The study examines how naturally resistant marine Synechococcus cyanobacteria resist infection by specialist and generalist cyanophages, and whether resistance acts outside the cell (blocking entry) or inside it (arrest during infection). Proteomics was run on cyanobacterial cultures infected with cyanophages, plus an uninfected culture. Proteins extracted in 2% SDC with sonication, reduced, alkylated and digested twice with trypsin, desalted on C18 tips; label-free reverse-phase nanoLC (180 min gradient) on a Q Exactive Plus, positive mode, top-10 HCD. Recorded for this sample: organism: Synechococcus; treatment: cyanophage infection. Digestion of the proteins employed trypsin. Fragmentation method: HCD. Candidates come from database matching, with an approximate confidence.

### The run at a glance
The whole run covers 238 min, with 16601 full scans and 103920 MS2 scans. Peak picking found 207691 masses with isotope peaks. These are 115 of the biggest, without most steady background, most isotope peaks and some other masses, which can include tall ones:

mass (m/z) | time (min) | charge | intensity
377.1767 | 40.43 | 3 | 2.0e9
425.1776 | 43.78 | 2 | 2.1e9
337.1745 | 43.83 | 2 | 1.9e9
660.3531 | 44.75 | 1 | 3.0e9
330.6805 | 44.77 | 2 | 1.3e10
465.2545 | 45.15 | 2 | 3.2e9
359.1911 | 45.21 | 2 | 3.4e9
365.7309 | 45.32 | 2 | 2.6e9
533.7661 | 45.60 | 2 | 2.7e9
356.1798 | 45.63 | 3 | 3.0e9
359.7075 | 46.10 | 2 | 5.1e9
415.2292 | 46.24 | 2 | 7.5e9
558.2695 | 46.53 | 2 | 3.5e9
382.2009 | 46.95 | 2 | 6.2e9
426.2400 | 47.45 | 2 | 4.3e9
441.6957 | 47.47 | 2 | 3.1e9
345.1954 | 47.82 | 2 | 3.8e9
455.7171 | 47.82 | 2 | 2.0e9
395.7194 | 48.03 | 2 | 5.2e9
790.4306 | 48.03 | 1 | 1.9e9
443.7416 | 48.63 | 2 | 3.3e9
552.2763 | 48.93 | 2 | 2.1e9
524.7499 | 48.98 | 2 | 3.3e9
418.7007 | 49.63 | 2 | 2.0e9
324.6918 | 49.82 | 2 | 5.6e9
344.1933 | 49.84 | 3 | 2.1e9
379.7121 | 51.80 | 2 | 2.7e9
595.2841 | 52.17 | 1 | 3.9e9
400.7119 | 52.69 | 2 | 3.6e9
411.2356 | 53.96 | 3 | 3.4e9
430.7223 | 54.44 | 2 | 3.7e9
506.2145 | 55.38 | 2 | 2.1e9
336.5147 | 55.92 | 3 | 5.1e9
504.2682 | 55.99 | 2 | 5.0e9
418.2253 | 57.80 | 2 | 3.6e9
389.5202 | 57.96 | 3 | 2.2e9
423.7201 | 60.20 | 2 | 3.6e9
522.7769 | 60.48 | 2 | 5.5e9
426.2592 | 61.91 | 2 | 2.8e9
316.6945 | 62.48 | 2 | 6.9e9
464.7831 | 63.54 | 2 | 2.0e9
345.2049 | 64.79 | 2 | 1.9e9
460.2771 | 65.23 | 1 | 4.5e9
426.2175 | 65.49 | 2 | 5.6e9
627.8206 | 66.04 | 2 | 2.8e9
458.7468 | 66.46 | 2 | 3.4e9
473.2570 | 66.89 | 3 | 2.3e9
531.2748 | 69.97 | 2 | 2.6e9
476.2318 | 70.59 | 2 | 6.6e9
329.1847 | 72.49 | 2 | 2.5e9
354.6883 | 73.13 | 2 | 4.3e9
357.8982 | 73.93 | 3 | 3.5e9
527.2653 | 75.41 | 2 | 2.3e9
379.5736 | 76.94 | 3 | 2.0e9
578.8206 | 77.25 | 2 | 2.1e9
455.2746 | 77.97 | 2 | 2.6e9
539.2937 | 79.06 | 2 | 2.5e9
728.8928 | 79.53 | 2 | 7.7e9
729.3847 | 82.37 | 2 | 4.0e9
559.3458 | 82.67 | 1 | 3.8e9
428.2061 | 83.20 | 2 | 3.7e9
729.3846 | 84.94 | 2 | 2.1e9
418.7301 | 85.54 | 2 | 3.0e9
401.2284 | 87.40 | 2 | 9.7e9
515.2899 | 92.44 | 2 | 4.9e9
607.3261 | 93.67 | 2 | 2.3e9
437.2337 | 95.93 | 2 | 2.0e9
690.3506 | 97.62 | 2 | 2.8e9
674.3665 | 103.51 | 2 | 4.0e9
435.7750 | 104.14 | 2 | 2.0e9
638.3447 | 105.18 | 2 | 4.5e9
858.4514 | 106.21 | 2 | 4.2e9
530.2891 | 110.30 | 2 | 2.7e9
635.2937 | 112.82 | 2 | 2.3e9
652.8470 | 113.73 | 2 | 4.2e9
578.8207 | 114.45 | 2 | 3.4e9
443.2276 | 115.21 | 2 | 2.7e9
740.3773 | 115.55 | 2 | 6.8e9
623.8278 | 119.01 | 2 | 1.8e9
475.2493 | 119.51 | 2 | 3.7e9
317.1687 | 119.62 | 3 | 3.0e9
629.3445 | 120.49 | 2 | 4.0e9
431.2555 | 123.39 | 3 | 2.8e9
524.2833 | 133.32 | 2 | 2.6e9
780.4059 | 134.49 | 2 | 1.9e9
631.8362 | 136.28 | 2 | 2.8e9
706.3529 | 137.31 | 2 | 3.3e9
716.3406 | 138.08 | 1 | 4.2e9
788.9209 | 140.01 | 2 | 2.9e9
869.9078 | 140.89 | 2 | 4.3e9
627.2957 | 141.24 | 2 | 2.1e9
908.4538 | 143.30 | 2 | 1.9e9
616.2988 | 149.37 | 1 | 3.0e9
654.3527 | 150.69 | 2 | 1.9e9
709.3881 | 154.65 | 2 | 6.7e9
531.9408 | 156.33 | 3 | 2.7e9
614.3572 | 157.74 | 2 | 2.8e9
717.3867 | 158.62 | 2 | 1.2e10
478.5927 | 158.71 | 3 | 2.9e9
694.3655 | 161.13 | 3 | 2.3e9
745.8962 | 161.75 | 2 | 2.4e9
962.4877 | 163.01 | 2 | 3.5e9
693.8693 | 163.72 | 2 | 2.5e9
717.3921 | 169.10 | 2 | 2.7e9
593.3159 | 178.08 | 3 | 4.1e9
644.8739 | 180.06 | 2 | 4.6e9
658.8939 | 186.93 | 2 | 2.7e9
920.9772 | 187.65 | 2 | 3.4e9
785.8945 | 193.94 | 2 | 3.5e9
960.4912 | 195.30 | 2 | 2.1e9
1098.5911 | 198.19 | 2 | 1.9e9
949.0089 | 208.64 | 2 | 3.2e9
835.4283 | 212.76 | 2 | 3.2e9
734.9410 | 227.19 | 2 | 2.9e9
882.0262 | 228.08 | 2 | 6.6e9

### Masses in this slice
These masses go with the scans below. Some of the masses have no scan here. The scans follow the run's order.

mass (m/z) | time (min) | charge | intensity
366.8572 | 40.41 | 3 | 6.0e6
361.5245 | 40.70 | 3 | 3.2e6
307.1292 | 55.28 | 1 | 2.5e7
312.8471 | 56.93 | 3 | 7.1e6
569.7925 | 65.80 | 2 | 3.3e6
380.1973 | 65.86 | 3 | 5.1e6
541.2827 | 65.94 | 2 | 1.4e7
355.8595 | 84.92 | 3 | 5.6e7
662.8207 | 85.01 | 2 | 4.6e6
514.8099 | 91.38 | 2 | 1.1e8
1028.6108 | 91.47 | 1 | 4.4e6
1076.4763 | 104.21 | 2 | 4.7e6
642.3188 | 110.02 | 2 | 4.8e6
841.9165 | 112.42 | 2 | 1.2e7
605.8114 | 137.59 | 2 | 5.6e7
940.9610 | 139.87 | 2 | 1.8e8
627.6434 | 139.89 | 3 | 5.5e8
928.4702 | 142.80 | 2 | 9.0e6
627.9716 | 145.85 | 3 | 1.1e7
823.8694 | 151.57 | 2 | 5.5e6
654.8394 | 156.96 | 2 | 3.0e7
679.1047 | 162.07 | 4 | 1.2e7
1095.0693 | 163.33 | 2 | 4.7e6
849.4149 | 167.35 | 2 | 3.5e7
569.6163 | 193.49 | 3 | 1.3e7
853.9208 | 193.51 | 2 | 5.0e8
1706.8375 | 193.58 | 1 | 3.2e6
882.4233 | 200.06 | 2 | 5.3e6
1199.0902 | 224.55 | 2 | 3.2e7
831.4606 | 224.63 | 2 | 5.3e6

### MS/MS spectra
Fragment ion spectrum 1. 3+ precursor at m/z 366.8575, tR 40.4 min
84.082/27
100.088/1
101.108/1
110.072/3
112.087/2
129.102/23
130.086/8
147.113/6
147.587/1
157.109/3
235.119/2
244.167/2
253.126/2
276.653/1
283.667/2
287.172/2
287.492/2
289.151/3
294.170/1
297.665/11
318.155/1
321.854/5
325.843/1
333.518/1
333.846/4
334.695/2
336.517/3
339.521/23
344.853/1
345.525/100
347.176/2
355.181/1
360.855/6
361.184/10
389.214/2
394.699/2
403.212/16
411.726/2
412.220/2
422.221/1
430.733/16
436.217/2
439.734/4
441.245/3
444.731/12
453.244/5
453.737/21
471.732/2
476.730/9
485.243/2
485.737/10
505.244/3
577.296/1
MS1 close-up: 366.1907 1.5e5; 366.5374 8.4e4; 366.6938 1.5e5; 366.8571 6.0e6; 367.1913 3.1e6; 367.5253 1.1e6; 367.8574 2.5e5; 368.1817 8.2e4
ID: RHSGRPGGM[Oxidation]K - very strong
Identified fragments: 84.08 [immonium K-NH3] | 101.11 [immonium K] | 110.07 [immonium H] | 112.09 [immonium R-NH3] | 129.10 [y1-H2O] | 130.09 [y1-NH3] | 147.11 [y1] | 147.59 [b2²⁺] | 253.13 [y5²⁺] | 287.17 [y3-CH4SO] | 289.15 [b5-NH3²⁺] | 294.17 [b2] | 297.67 [b5²⁺] | 345.53 [prec-CH4SO³⁺] | 360.86 [prec-H2O³⁺] | 361.18 [prec-NH3³⁺] | 394.70 [b8-NH3²⁺] | 403.21 [b8²⁺] | 439.73 [y9-CH4SO²⁺] | 441.25 [y5-CH4SO] | 471.73 [y9²⁺] | 476.73 [b9²⁺] | 505.24 [y5] | 577.30 [b5-NH3]

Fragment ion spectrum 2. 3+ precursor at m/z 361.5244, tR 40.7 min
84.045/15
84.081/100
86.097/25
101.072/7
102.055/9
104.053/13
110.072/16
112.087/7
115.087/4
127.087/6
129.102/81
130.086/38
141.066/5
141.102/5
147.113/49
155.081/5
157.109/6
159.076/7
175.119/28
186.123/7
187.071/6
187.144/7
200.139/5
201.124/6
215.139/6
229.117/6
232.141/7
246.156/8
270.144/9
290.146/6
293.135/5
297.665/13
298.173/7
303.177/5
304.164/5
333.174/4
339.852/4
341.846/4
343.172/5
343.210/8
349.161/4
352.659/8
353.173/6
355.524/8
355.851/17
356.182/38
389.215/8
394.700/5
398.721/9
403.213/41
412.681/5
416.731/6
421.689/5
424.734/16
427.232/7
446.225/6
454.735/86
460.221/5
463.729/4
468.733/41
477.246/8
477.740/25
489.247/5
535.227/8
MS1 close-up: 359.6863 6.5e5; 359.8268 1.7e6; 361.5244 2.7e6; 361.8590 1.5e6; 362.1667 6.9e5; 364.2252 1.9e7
Against scan 1, the neutral mass is about 16.00 Da lighter. The peaks in common include scan 1's b5²⁺, b8²⁺ and y1. Shifted by that mass, divided by the ion's charge: scan 1's b9²⁺ to 468.73, y5 to 489.25.
ID: RHSGRPGGMK - moderate
Identified fragments: 84.08 [immonium K-NH3] | 104.05 [immonium M] | 110.07 [immonium H] | 112.09 [immonium R-NH3] | 129.10 [y1-H2O] | 130.09 [y1-NH3] | 147.11 [y1] | 297.67 [b5²⁺] | 343.17 [y7-NH3²⁺] | 355.52 [prec-H2O³⁺] | 355.85 [prec-NH3³⁺] | 394.70 [b8-NH3²⁺] | 403.21 [b8²⁺] | 460.22 [b9-NH3²⁺] | 468.73 [b9²⁺] | 489.25 [y5]

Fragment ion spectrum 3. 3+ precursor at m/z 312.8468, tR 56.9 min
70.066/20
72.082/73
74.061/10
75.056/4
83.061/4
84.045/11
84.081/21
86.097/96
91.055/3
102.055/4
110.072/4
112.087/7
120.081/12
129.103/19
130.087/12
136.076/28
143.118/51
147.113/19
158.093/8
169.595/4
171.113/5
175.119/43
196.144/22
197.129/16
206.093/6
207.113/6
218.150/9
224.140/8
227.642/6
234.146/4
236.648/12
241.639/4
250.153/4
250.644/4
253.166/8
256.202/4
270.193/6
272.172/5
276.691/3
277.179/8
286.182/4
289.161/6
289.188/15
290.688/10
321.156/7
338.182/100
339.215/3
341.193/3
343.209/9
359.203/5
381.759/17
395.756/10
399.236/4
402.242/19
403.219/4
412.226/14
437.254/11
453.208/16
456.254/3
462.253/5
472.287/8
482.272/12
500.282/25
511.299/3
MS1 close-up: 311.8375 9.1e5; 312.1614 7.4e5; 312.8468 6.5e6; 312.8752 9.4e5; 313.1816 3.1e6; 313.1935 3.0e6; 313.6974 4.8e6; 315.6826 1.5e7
ID: RLESYLR - moderate; else RLESLYR - very weak
Two adjacent residues could be the other way round.
Identified fragments, assuming the first: 84.05 [immonium E-H2O] | 86.10 [immonium L/I] | 102.06 [immonium E] | 112.09 [immonium R-NH3] | 136.08 [immonium Y] | 158.09 [y1-NH3] | 175.12 [y1] | 253.17 [b2-NH3] | 270.19 [b2] | 399.24 [b3]

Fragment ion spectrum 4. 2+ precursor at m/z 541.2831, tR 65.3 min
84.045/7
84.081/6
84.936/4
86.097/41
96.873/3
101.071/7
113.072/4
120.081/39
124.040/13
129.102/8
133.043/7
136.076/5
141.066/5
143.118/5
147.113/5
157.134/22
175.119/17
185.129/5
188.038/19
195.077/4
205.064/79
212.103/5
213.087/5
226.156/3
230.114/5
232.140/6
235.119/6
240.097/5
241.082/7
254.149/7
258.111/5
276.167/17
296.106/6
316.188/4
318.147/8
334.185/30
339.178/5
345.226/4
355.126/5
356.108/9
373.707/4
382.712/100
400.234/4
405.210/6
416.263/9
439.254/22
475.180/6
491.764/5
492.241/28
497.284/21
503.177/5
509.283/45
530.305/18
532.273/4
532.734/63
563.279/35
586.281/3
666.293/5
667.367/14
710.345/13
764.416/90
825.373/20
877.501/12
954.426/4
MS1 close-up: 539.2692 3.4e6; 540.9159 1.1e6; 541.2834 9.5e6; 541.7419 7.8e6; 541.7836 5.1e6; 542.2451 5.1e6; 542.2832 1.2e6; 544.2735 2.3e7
ID: GM[Oxidation]LPHNALGR - very strong
Identified fragments: 86.10 [immonium L/I] | 141.07 [b2-CH4SO] | 157.13 [internal-AL-CO] | 175.12 [y1] | 185.13 [internal-AL] | 205.06 [b2] | 232.14 [y2] | 235.12 [internal-PH] | 254.15 [b3-CH4SO] | 318.15 [b3] | 334.19 [y6²⁺] | 345.23 [y3] | 382.71 [y7²⁺] | 416.26 [y4] | 439.25 [y8²⁺] | 509.28 [prec-CH4SO²⁺] | 530.31 [y5] | 532.27 [prec-H2O²⁺] | 667.37 [y6] | 764.42 [y7] | 877.50 [y8]
Another precursor seems to contribute: QEDFASETR (2+), giving 258.11 [b2] | 276.17 [y2] | 405.21 [y3] | 492.24 [y4] | 563.28 [y5] | 710.35 [y6] | 825.37 [y7]

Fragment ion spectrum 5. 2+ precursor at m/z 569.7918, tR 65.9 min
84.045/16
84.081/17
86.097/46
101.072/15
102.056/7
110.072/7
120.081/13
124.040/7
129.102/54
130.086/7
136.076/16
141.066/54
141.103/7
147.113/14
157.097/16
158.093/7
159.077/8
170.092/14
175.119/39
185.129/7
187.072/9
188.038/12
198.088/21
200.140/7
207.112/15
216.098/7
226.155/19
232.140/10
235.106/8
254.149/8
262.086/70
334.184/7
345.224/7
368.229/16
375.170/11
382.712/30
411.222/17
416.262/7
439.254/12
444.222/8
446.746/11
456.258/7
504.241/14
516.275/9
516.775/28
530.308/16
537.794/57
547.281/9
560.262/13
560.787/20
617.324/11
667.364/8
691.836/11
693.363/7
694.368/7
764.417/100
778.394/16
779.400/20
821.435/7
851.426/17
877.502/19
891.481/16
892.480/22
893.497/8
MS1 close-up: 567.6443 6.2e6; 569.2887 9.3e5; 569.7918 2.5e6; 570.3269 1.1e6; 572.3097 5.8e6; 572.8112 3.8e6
Relative to scan 4, this peptide measures about 57.02 Da heavier. The peaks in common include scan 4's y4, y5, y6, y6²⁺, y7, y7²⁺, y8 and y8²⁺. Shifted by that mass: that scan's b2 to 262.09, b3 to 375.17.
ID: [Carbamidomethyl]-GM[Oxidation]LPHNALGR - strong
Identified fragments: 86.10 [immonium L/I] | 110.07 [immonium H] | 158.09 [y1-NH3] | 175.12 [y1] | 198.09 [b2-CH4SO] | 232.14 [y2] | 262.09 [b2] | 334.18 [y6²⁺] | 345.22 [y3] | 375.17 [b3] | 382.71 [y7²⁺] | 416.26 [y4] | 439.25 [y8²⁺] | 530.31 [y5] | 537.79 [prec-CH4SO²⁺] | 560.79 [prec-H2O²⁺] | 667.36 [y6] | 764.42 [y7] | 877.50 [y8]

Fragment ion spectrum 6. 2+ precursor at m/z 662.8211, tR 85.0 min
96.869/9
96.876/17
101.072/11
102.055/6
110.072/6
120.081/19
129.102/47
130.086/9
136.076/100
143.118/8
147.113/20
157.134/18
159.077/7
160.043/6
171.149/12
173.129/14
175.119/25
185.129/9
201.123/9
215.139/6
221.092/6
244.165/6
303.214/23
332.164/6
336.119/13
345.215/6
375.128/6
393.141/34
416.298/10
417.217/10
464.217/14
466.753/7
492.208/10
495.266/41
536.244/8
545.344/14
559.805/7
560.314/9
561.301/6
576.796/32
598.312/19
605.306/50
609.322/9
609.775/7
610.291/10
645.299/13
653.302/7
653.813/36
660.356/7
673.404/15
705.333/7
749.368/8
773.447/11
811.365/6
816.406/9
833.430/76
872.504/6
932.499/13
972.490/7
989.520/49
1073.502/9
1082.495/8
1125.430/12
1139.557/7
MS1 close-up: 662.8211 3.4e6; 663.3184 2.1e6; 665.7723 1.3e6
ID: DGYGVC[Carbamidomethyl]QELRK - very strong
Identified fragments: 101.07 [immonium Q] | 102.06 [immonium E] | 129.10 [y1-H2O] | 130.09 [y1-NH3] | 136.08 [immonium Y] | 147.11 [y1] | 221.09 [internal-GY] | 303.21 [y2] | 336.12 [b3] | 375.13 [b4-H2O] | 393.14 [b4] | 416.30 [y3] | 417.22 [y6²⁺] | 464.22 [a5] | 466.75 [y7²⁺] | 492.21 [b5] | 495.27 [y8²⁺] | 545.34 [y4] | 576.80 [y9²⁺] | 605.31 [y10²⁺] | 653.81 [prec-H2O²⁺] | 673.40 [y5] | 816.41 [y6-NH3] | 833.43 [y6] | 932.50 [y7] | 972.49 [y8-NH3] | 989.52 [y8]

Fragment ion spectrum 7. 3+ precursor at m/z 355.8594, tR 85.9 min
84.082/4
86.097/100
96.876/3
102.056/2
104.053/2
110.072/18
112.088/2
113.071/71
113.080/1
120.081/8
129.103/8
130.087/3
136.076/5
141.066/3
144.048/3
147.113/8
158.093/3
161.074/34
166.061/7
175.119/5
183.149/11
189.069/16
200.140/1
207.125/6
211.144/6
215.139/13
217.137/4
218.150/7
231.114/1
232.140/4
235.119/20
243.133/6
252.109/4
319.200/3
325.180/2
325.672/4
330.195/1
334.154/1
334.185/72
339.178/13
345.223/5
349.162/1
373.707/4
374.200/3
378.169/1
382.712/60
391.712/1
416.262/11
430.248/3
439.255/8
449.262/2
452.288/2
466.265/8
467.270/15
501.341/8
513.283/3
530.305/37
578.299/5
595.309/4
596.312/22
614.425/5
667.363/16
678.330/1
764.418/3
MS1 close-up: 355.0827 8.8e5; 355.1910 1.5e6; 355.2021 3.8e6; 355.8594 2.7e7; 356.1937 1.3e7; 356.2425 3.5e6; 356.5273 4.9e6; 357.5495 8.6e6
Relative to scan 4, the neutral mass is about 16.00 Da lighter. Shared peaks include that scan's y3, y4, y5, y6, y6²⁺, y7, y7²⁺ and y8²⁺. Shifted by that mass: scan 4's b2 to 189.07.
ID: GMLPHNALGR - very strong
Identified fragments: 86.10 [immonium L/I] | 104.05 [immonium M] | 110.07 [immonium H] | 112.09 [immonium R-NH3] | 158.09 [y1-NH3] | 161.07 [a2] | 175.12 [y1] | 183.15 [internal-LP-CO] | 189.07 [b2] | 207.13 [internal-PH-CO] | 211.14 [internal-LP] | 232.14 [y2] | 235.12 [internal-PH] | 252.11 [internal-HN] | 325.67 [y6-NH3²⁺] | 334.19 [y6²⁺] | 345.22 [y3] | 349.16 [internal-PHN] | 374.20 [y7-NH3²⁺] | 382.71 [y7²⁺] | 416.26 [y4] | 439.26 [y8²⁺] | 513.28 [y5-NH3] | 530.31 [y5] | 667.36 [y6] | 764.42 [y7]

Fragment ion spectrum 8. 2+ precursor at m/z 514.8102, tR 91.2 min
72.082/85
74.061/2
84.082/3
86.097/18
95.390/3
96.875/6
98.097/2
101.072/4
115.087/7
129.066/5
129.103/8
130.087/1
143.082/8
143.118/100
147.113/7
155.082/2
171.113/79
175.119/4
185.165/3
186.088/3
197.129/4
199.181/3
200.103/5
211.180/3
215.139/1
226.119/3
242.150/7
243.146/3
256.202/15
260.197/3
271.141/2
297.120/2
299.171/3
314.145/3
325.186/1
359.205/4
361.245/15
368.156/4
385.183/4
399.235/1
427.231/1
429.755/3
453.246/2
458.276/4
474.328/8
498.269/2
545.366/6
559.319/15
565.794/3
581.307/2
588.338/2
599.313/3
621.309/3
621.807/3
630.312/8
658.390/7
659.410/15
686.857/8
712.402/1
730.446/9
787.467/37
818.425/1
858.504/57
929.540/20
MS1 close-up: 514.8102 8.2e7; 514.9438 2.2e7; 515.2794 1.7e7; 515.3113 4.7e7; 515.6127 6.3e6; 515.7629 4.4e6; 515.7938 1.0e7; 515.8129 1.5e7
ID: VAAGANAITLK - very strong
Identified fragments: 72.08 [immonium V] | 74.06 [immonium T] | 84.08 [immonium K-NH3] | 86.10 [immonium L/I] | 101.07 [internal-AG-CO] | 115.09 [internal-AA-CO] | 129.07 [internal-AG] | 129.10 [y1-H2O] | 130.09 [y1-NH3] | 143.08 [internal-AA] | 143.12 [a2] | 147.11 [y1] | 171.11 [b2] | 186.09 [internal-AN] | 197.13 [internal-IT-H2O] | 200.10 [internal-AAG] | 215.14 [internal-IT] | 242.15 [b3] | 260.20 [y2] | 271.14 [internal-AAGA] | 299.17 [b4] | 314.15 [internal-AGAN] | 361.25 [y3] | 429.76 [y9²⁺] | 474.33 [y4] | 545.37 [y5] | 659.41 [y6] | 730.45 [y7] | 787.47 [y8] | 858.50 [y9] | 929.54 [y10]

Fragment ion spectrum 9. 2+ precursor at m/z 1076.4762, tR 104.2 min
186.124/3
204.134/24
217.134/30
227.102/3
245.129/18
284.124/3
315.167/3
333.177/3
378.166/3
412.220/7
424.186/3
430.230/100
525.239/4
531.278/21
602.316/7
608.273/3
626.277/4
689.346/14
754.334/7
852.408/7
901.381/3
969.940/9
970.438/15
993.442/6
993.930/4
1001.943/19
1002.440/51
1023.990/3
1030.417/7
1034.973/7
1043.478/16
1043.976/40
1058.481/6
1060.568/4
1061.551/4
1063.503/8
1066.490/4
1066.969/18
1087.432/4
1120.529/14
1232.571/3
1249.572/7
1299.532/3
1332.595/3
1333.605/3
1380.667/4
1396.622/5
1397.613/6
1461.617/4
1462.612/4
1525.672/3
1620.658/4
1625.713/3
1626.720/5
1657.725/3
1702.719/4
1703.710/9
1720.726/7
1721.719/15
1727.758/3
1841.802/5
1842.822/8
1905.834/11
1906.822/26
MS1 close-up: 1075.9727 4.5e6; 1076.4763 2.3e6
ID: unknown

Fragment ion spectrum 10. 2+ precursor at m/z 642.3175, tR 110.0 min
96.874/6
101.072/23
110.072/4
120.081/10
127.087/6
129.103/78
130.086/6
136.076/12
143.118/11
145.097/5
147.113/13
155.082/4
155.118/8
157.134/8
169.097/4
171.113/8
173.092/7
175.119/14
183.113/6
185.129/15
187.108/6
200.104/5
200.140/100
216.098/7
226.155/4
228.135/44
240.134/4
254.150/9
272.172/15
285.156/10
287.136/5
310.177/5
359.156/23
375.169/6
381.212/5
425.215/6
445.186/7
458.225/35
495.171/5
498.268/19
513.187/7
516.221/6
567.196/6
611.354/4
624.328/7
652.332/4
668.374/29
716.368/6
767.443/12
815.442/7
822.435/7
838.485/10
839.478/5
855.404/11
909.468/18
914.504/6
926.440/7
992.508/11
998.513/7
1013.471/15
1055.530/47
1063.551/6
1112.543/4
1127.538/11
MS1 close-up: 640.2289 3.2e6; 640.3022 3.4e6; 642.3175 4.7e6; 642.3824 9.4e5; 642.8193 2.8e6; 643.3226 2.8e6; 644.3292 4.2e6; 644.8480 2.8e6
ID: [Carbamidomethyl]-VAM[Oxidation]SGLNDLYK - strong
Identified fragments: 129.10 [a1] | 130.09 [y1-NH3] | 136.08 [immonium Y] | 147.11 [y1] | 200.14 [a2] | 228.14 [b2] | 285.16 [internal-GLN] | 310.18 [y2] | 375.17 [b3] | 652.33 [y5] | 822.44 [y7] | 909.47 [y8] | 992.51 [y9-CH4SO] | 1127.54 [y10]

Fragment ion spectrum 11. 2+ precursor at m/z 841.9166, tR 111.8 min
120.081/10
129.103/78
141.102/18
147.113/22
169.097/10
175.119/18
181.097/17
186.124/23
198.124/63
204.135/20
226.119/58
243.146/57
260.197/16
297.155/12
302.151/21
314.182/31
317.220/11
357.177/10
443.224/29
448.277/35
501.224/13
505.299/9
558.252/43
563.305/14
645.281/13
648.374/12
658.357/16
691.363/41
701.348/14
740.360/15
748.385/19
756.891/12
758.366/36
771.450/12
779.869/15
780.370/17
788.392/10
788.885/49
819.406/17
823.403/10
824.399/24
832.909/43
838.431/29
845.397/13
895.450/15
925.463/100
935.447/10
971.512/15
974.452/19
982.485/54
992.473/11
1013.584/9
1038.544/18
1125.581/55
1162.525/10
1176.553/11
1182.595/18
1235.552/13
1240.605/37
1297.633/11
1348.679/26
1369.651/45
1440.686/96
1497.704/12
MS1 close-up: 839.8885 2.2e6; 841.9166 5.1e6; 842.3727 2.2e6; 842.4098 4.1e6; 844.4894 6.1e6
ID: [Carbamidomethyl]-GKAEDSISFGADSTLK - moderate; else GK[Carbamidomethyl]AEDSISFGADSTLK - very weak
Localization is not certain.
Identified fragments, assuming the first: 120.08 [immonium F] | 129.10 [y1-H2O] | 147.11 [y1] | 226.12 [b2-NH3] | 243.15 [b2] | 260.20 [y2] | 297.16 [b3-NH3] | 314.18 [b3] | 443.22 [b4] | 448.28 [y4] | 558.25 [b5] | 563.31 [y5] | 645.28 [b6] | 691.36 [y7] | 740.36 [b7-H2O] | 758.37 [b7] | 832.91 [prec-H2O²⁺] | 838.43 [y8] | 845.40 [b8] | 925.46 [y9] | 974.45 [b9-H2O] | 992.47 [b9] | 1038.54 [y10] | 1125.58 [y11] | 1235.55 [b12] | 1240.61 [y12] | 1369.65 [y13] | 1440.69 [y14]

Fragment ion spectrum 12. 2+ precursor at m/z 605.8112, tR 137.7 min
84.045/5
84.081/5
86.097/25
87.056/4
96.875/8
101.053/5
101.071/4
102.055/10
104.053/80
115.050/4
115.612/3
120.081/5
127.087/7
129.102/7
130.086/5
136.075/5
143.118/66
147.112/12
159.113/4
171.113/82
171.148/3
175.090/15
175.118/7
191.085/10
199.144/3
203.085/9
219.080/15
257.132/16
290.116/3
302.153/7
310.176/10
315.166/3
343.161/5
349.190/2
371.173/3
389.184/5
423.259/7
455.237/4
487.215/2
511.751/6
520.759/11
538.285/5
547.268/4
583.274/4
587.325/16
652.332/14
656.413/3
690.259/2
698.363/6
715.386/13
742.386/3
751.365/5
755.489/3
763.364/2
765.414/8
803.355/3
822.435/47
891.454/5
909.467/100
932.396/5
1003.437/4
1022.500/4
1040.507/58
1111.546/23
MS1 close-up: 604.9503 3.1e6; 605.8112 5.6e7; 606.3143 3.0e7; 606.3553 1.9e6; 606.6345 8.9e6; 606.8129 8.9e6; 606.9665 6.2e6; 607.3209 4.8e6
Compared with scan 10, the neutral mass is about 73.01 Da lighter. Recurring here: that scan's y1, y2, y5, y7 and y8. Moved by the same mass: that scan's b3 to 302.15.
ID: VAMSGLNDLYK - very strong
Identified fragments: 84.08 [immonium K-NH3] | 86.10 [immonium L/I] | 87.06 [immonium N] | 104.05 [immonium M] | 129.10 [y1-H2O] | 130.09 [y1-NH3] | 136.08 [immonium Y] | 143.12 [a2] | 147.11 [y1] | 171.11 [b2] | 175.09 [internal-AM-CO] | 191.09 [internal-MS-CO] | 203.09 [internal-AM] | 219.08 [internal-MS] | 290.12 [internal-AMS] | 302.15 [b3] | 310.18 [y2] | 343.16 [internal-LND] | 371.17 [b4-H2O] | 389.18 [b4] | 423.26 [y3] | 455.24 [y8²⁺] | 511.75 [y9-H2O²⁺] | 520.76 [y9²⁺] | 538.29 [y4] | 547.27 [y10-H2O²⁺] | 652.33 [y5] | 765.41 [y6] | 822.44 [y7] | 891.45 [y8-H2O] | 909.47 [y8] | 1022.50 [y9-H2O] | 1040.51 [y9] | 1111.55 [y10]

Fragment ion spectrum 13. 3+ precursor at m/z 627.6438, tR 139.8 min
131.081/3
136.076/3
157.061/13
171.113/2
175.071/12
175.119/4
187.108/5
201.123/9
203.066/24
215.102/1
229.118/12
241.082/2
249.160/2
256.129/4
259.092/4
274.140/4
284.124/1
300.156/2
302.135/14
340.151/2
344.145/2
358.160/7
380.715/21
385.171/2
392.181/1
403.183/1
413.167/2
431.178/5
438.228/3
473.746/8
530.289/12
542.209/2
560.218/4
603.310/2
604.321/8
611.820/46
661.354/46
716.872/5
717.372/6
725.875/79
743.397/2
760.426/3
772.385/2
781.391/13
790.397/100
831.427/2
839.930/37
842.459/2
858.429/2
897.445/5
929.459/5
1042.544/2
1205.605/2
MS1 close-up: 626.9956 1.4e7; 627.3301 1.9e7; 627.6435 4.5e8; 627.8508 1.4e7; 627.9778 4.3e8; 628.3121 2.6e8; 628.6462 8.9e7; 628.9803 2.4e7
ID: SDVEEVYLADRPANFR - very strong
Identified fragments: 136.08 [immonium Y] | 175.07 [a2] | 175.12 [y1] | 187.11 [internal-DV-CO] | 201.12 [internal-VE-CO] | 203.07 [b2] | 215.10 [internal-DV] | 229.12 [internal-VE] | 241.08 [internal-EE-H2O] | 259.09 [internal-EE] | 274.14 [a3] | 284.12 [b3-H2O] | 300.16 [internal-LAD] | 302.14 [b3] | 340.15 [internal-VEE-H2O] | 344.15 [internal-DVE] | 358.16 [internal-VEE] | 380.72 [y6²⁺] | 392.18 [internal-EVY] | 403.18 [a4] | 413.17 [b4-H2O] | 431.18 [b4] | 438.23 [y7²⁺] | 473.75 [y8²⁺] | 530.29 [y9²⁺] | 542.21 [b5-H2O] | 560.22 [b5] | 603.31 [y10-NH3²⁺] | 604.32 [y5] | 611.82 [y10²⁺] | 661.35 [y11²⁺] | 716.87 [y12-H2O²⁺] | 717.37 [y12-H2O²⁺ iso1] | 725.88 [y12²⁺] | 743.40 [y6-NH3] | 760.43 [y6] | 781.39 [y13-H2O²⁺] | 790.40 [y13²⁺] | 839.93 [y14²⁺] | 858.43 [y7-NH3] | 897.45 [y15²⁺] | 929.46 [y8-NH3] | 1042.54 [y9-NH3] | 1205.61 [y10-NH3]

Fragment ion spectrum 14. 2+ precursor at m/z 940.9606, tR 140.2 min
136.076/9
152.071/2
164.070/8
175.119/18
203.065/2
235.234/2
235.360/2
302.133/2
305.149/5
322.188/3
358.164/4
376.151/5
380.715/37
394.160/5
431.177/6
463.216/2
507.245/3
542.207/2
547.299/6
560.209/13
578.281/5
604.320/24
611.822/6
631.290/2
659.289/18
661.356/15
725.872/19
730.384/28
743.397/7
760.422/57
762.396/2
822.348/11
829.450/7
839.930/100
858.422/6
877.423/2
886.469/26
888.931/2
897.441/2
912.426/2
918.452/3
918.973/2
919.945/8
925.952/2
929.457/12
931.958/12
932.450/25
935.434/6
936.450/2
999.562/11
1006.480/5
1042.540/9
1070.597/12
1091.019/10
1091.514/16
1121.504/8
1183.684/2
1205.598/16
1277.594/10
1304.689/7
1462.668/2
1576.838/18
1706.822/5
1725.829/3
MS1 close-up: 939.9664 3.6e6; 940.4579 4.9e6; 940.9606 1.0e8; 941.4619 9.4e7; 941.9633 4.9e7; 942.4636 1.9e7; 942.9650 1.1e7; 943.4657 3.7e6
Same neutral mass as scan 13, at another charge and at about the same time. Shared peaks include that scan's y1, y5, y6, y10²⁺, y11²⁺, y12²⁺, y14²⁺ and y15²⁺.
ID: SDVEEVYLADRPANFR - very strong
Identified fragments: 136.08 [immonium Y] | 175.12 [y1] | 203.07 [b2] | 302.13 [b3] | 322.19 [y2] | 358.16 [internal-VEE] | 431.18 [b4] | 463.22 [internal-YLAD] | 542.21 [b5-H2O] | 560.21 [b5] | 604.32 [y5] | 611.82 [y10²⁺] | 631.29 [a6] | 659.29 [b6] | 661.36 [y11²⁺] | 725.87 [y12²⁺] | 743.40 [y6-NH3] | 760.42 [y6] | 822.35 [b7] | 839.93 [y14²⁺] | 858.42 [y7-NH3] | 888.93 [y15-NH3²⁺] | 897.44 [y15²⁺] | 929.46 [y8-NH3] | 931.96 [prec-H2O²⁺] | 932.45 [prec-NH3²⁺] | 935.43 [b8] | 1006.48 [b9] | 1042.54 [y9-NH3] | 1121.50 [b10] | 1205.60 [y10-NH3] | 1277.59 [b11] | 1304.69 [y11-NH3] | 1706.82 [b15]

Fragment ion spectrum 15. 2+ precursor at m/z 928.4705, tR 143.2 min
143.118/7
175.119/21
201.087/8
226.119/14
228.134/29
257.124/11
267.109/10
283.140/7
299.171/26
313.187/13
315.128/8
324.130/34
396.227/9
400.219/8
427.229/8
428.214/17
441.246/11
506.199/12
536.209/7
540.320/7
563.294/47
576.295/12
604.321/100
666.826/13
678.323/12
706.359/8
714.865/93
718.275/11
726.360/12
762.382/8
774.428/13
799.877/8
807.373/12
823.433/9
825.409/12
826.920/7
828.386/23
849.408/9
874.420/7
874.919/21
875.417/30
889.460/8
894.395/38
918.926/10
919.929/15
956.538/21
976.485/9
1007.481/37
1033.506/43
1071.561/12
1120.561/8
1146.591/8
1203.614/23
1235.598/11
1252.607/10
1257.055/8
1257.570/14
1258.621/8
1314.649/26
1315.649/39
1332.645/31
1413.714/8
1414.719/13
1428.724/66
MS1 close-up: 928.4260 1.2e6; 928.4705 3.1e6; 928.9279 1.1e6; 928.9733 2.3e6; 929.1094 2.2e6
ID: LNAEPQGLGSDAVPQGFR - very strong
Identified fragments: 175.12 [y1] | 201.09 [internal-AE] | 226.12 [internal-PQ] | 228.13 [b2] | 283.14 [internal-PQG] | 299.17 [b3] | 315.13 [internal-NAE] | 396.23 [internal-PQGL] | 400.22 [a4] | 428.21 [b4] | 604.32 [y5] | 706.36 [y14-NH3²⁺] | 714.87 [y14²⁺] | 774.43 [y7] | 823.43 [b8] | 889.46 [y8] | 976.49 [y9] | 1033.51 [y10] | 1146.59 [y11] | 1203.61 [y12] | 1235.60 [b13-NH3] | 1252.61 [b13] | 1314.65 [y13-NH3] | 1315.65 [y13-NH3 iso1] | 1332.65 [b14-NH3] | 1428.72 [y14]

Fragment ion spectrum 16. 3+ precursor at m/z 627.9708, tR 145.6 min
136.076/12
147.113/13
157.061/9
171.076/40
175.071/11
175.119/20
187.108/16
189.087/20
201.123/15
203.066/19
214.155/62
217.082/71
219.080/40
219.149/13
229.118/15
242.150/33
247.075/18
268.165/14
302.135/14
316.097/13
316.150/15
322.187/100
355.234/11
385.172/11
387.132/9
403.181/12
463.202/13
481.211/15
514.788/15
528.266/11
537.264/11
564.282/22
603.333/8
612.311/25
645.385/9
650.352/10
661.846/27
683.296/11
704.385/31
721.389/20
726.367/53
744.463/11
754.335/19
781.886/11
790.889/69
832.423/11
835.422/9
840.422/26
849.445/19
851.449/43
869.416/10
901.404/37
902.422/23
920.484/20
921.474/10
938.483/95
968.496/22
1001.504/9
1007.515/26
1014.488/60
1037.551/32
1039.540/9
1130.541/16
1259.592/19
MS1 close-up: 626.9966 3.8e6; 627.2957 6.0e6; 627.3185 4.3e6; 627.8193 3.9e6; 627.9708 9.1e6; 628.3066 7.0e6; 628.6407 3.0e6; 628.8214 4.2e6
Against scan 13, this peptide measures about 0.98 Da heavier. The peaks in common include that scan's b2, b3 and y1. Moved by the same mass, divided by the ion's charge: scan 13's y10²⁺ to 612.31, y11²⁺ to 661.85, y12²⁺ to 726.37, y13²⁺ to 790.89, y14²⁺ to 840.42.
ID: SDVEEVYLADRPAN[Deamidated]FR - strong
Identified fragments: 136.08 [immonium Y] | 175.07 [a2] | 175.12 [y1] | 203.07 [b2] | 302.14 [b3] | 322.19 [y2] | 612.31 [y10²⁺] | 661.85 [y11²⁺] | 726.37 [y12²⁺] | 781.89 [y13-H2O²⁺] | 790.89 [y13²⁺] | 840.42 [y14²⁺] | 1259.59 [b11-H2O]

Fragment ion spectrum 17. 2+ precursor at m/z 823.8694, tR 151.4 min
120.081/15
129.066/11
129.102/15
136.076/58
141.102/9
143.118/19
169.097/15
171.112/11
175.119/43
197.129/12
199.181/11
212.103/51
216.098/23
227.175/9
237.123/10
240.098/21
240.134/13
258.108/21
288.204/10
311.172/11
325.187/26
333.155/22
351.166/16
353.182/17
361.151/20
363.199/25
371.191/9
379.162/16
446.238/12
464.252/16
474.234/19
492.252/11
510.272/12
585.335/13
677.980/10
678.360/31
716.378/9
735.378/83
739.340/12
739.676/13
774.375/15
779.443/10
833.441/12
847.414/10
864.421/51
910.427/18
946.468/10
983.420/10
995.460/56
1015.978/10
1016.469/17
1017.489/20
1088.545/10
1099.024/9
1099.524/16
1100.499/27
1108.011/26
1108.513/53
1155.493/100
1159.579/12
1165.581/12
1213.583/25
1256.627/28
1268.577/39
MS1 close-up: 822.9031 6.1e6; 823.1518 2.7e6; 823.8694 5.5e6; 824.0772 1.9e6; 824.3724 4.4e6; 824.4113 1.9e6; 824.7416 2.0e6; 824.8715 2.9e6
ID: GGTYLC[Carbamidomethyl]MEGPAFSTR - very strong
Identified fragments: 120.08 [immonium F] | 136.08 [immonium Y] | 141.10 [internal-PA-CO] | 169.10 [internal-PA] | 175.12 [y1] | 216.10 [b3] | 351.17 [a4] | 361.15 [b4-H2O] | 363.20 [y3] | 379.16 [b4] | 474.23 [b5-H2O] | 510.27 [y4] | 678.36 [y6] | 735.38 [y7] | 864.42 [y8] | 995.46 [y9] | 1155.49 [y10] | 1268.58 [y11]

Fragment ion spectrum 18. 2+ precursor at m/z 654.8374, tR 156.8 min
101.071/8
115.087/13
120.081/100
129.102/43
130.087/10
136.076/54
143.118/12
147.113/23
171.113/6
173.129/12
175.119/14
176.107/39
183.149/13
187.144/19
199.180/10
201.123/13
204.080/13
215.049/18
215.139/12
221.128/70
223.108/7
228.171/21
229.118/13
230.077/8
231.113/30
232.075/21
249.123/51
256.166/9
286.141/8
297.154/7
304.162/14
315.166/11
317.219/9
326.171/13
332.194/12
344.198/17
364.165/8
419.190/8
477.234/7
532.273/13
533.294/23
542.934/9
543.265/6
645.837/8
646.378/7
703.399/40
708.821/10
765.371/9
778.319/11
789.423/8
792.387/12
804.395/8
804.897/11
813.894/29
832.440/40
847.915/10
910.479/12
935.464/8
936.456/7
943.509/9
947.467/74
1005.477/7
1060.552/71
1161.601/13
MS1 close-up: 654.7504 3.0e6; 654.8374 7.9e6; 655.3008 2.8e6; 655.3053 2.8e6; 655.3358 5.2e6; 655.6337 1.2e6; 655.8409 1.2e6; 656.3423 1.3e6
ID: FTLDEGLSEAVK - very strong
Identified fragments: 120.08 [immonium F] | 129.10 [y1-H2O] | 130.09 [y1-NH3] | 143.12 [internal-GL-CO] | 147.11 [y1] | 171.11 [internal-GL] | 173.13 [internal-LS-CO] | 187.14 [internal-TL-CO] | 201.12 [internal-LS] | 215.14 [internal-TL] | 221.13 [a2] | 228.17 [y2-H2O] | 229.12 [internal-LD] | 231.11 [b2-H2O] | 249.12 [b2] | 317.22 [y3] | 344.20 [b3-H2O] | 477.23 [b4] | 533.29 [y5] | 645.84 [prec-H2O²⁺] | 646.38 [y6] | 703.40 [y7] | 832.44 [y8] | 947.47 [y9] | 1060.55 [y10] | 1161.60 [y11]

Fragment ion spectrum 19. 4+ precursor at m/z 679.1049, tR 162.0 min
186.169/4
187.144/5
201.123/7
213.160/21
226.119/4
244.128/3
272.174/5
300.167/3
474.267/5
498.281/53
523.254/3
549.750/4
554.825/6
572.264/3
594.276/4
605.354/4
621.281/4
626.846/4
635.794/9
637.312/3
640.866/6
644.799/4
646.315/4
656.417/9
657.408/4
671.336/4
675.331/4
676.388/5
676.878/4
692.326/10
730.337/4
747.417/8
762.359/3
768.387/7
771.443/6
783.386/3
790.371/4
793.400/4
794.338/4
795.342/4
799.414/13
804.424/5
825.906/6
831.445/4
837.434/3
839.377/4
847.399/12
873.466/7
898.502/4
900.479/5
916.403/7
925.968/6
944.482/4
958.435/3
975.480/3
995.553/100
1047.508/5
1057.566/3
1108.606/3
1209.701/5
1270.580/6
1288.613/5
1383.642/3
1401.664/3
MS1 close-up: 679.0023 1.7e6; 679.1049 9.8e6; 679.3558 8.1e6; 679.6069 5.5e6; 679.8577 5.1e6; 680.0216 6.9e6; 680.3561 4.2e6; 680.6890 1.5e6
ID: VLSNLAHYGNTSAATIPLMLD[Carbamidomethyl]EAVR - very weak; else VLSNLAH[Carbamidomethyl]YGNTSAATIPLMLDEAVR - very weak; else VLSNLAHYGNTSAATIPLM[Carbamidomethyl]LDEAVR - very weak
Localization is not certain.
Identified fragments, assuming the first: 213.16 [b2] | 474.27 [y4] | 646.32 [y5]

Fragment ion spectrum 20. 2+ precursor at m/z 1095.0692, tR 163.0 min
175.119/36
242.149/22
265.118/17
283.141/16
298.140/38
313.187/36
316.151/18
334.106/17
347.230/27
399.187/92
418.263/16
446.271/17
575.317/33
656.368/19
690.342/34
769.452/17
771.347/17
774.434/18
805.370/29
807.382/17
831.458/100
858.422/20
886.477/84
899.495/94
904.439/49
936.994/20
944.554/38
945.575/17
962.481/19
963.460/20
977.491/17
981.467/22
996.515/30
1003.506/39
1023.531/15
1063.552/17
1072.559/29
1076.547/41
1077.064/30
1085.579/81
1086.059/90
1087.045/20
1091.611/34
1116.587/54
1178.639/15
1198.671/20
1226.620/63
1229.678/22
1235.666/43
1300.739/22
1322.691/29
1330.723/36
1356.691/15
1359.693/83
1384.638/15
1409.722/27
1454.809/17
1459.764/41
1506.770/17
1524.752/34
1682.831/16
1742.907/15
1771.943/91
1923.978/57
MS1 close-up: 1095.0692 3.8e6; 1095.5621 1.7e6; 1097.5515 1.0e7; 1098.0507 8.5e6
ID: [Carbamyl]-TATTPSKETILVVDDEASIR - moderate
Identified fragments: 175.12 [y1] | 313.19 [internal-PSK] | 446.27 [y4] | 575.32 [y5] | 690.34 [y6] | 805.37 [y7] | 886.48 [y16²⁺] | 904.44 [y8] | 936.99 [y17²⁺] | 1003.51 [y9] | 1086.06 [prec-H2O²⁺] | 1116.59 [y10] | 1229.68 [y11] | 1330.72 [y12] | 1459.76 [y13] | 1771.94 [y16]

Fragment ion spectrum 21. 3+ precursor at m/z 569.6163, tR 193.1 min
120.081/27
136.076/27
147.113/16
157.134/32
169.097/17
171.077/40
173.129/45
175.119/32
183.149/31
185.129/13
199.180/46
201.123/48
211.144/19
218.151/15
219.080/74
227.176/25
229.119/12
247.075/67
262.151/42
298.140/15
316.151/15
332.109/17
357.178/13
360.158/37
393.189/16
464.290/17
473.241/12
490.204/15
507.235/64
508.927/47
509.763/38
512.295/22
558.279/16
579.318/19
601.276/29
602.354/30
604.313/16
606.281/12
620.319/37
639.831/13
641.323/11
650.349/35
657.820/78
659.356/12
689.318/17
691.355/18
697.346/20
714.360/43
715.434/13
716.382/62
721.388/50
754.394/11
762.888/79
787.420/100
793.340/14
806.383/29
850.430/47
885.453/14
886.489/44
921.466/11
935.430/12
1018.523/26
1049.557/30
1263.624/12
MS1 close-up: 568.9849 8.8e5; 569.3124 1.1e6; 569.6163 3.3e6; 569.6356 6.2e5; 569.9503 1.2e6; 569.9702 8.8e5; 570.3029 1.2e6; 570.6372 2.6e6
ID: DMLLTDPAEAADFVAK - very strong
Identified fragments: 120.08 [immonium F] | 147.11 [y1] | 201.12 [y2-NH3] | 218.15 [y2] | 219.08 [a2] | 247.08 [b2] | 298.14 [internal-PAE] | 360.16 [b3] | 464.29 [y4] | 473.24 [b4] | 509.76 [y10²⁺] | 579.32 [y5] | 650.35 [y6] | 689.32 [b6] | 721.39 [y7] | 850.43 [y8] | 921.47 [y9] | 1018.52 [y10]

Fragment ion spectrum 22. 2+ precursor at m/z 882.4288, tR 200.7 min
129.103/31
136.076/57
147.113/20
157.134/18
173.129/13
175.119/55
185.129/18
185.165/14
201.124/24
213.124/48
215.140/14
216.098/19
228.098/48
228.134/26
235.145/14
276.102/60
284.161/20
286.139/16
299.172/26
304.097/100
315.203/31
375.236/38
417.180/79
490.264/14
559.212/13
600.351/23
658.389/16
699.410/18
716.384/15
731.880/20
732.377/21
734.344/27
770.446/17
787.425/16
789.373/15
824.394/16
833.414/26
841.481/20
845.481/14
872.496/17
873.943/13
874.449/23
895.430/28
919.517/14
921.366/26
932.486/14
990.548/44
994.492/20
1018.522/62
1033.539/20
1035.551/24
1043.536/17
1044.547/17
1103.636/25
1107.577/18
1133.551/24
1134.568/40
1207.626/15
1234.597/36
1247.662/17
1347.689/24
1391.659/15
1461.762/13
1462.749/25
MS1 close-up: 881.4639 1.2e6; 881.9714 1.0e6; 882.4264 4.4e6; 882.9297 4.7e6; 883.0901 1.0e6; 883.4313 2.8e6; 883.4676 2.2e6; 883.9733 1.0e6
ID: [Carbamidomethyl]-DMLLTDPAEAADFVAK - very weak; else D[Carbamidomethyl]MLLTDPAEAADFVAK - very weak
Localization is not certain.
Identified fragments, assuming the first: 129.10 [y1-H2O] | 147.11 [y1] | 201.12 [y2-NH3] | 276.10 [a2] | 304.10 [b2] | 417.18 [b3] | 833.41 [y8-NH3] | 1018.52 [y10] | 1133.55 [y11] | 1234.60 [y12] | 1347.69 [y13]

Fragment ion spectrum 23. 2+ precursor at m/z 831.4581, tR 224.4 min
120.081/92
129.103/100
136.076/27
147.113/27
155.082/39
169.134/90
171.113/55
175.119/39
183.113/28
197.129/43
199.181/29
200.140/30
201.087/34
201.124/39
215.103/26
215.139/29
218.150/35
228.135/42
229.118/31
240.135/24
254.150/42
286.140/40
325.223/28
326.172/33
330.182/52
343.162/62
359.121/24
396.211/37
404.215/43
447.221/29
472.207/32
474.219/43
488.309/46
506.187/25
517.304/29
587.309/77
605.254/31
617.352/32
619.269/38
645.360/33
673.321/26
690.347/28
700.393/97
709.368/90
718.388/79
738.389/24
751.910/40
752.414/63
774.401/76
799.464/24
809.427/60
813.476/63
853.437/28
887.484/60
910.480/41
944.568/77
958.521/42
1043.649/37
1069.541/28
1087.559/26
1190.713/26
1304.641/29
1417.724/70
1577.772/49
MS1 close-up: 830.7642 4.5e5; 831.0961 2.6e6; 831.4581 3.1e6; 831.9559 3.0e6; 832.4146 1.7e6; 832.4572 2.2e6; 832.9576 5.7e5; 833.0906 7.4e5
ID: LGGDEFVLLTEKDIL - very strong
Identified fragments: 120.08 [immonium F] | 171.11 [b2] | 200.14 [a3] | 228.14 [b3] | 343.16 [b4] | 359.12 [internal-GGDE] | 472.21 [b5] | 474.22 [internal-TEKD] | 488.31 [y4] | 617.35 [y5] | 619.27 [b6] | 700.39 [y6-H2O] | 709.37 [b13²⁺] | 813.48 [y7-H2O] | 944.57 [y8] | 1190.71 [y10] | 1417.72 [b13]

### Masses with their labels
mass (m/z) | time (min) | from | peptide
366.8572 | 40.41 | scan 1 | RHSGRPGGM[Oxidation]K
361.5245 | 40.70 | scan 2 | RHSGRPGGMK (uncertain)
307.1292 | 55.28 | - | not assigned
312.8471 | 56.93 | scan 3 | RLESYLR (uncertain)
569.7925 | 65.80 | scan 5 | [Carbamidomethyl]-GM[Oxidation]LPHNALGR
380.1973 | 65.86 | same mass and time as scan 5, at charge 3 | [Carbamidomethyl]-GM[Oxidation]LPHNALGR
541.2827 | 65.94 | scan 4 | GM[Oxidation]LPHNALGR
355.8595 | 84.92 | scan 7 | GMLPHNALGR
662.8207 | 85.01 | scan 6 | DGYGVC[Carbamidomethyl]QELRK
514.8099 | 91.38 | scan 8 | VAAGANAITLK
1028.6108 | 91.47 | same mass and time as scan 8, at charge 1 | VAAGANAITLK
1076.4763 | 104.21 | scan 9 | not assigned
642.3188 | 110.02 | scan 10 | [Carbamidomethyl]-VAM[Oxidation]SGLNDLYK
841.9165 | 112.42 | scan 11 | [Carbamidomethyl]-GKAEDSISFGADSTLK (uncertain)
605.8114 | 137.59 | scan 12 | VAMSGLNDLYK
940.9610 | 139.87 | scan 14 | SDVEEVYLADRPANFR
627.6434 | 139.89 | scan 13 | SDVEEVYLADRPANFR
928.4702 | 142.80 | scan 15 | LNAEPQGLGSDAVPQGFR
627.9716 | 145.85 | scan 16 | SDVEEVYLADRPAN[Deamidated]FR
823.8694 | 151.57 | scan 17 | GGTYLC[Carbamidomethyl]MEGPAFSTR
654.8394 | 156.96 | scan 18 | FTLDEGLSEAVK
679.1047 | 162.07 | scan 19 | VLSNLAHYGNTSAATIPLMLD[Carbamidomethyl]EAVR (only a guess)
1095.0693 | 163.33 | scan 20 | [Carbamyl]-TATTPSKETILVVDDEASIR (uncertain)
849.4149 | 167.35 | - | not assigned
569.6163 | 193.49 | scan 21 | DMLLTDPAEAADFVAK
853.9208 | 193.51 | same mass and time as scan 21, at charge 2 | DMLLTDPAEAADFVAK
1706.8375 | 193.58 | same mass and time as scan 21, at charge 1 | DMLLTDPAEAADFVAK
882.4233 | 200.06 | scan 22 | [Carbamidomethyl]-DMLLTDPAEAADFVAK (only a guess)
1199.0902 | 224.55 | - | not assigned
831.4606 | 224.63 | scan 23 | LGGDEFVLLTEKDIL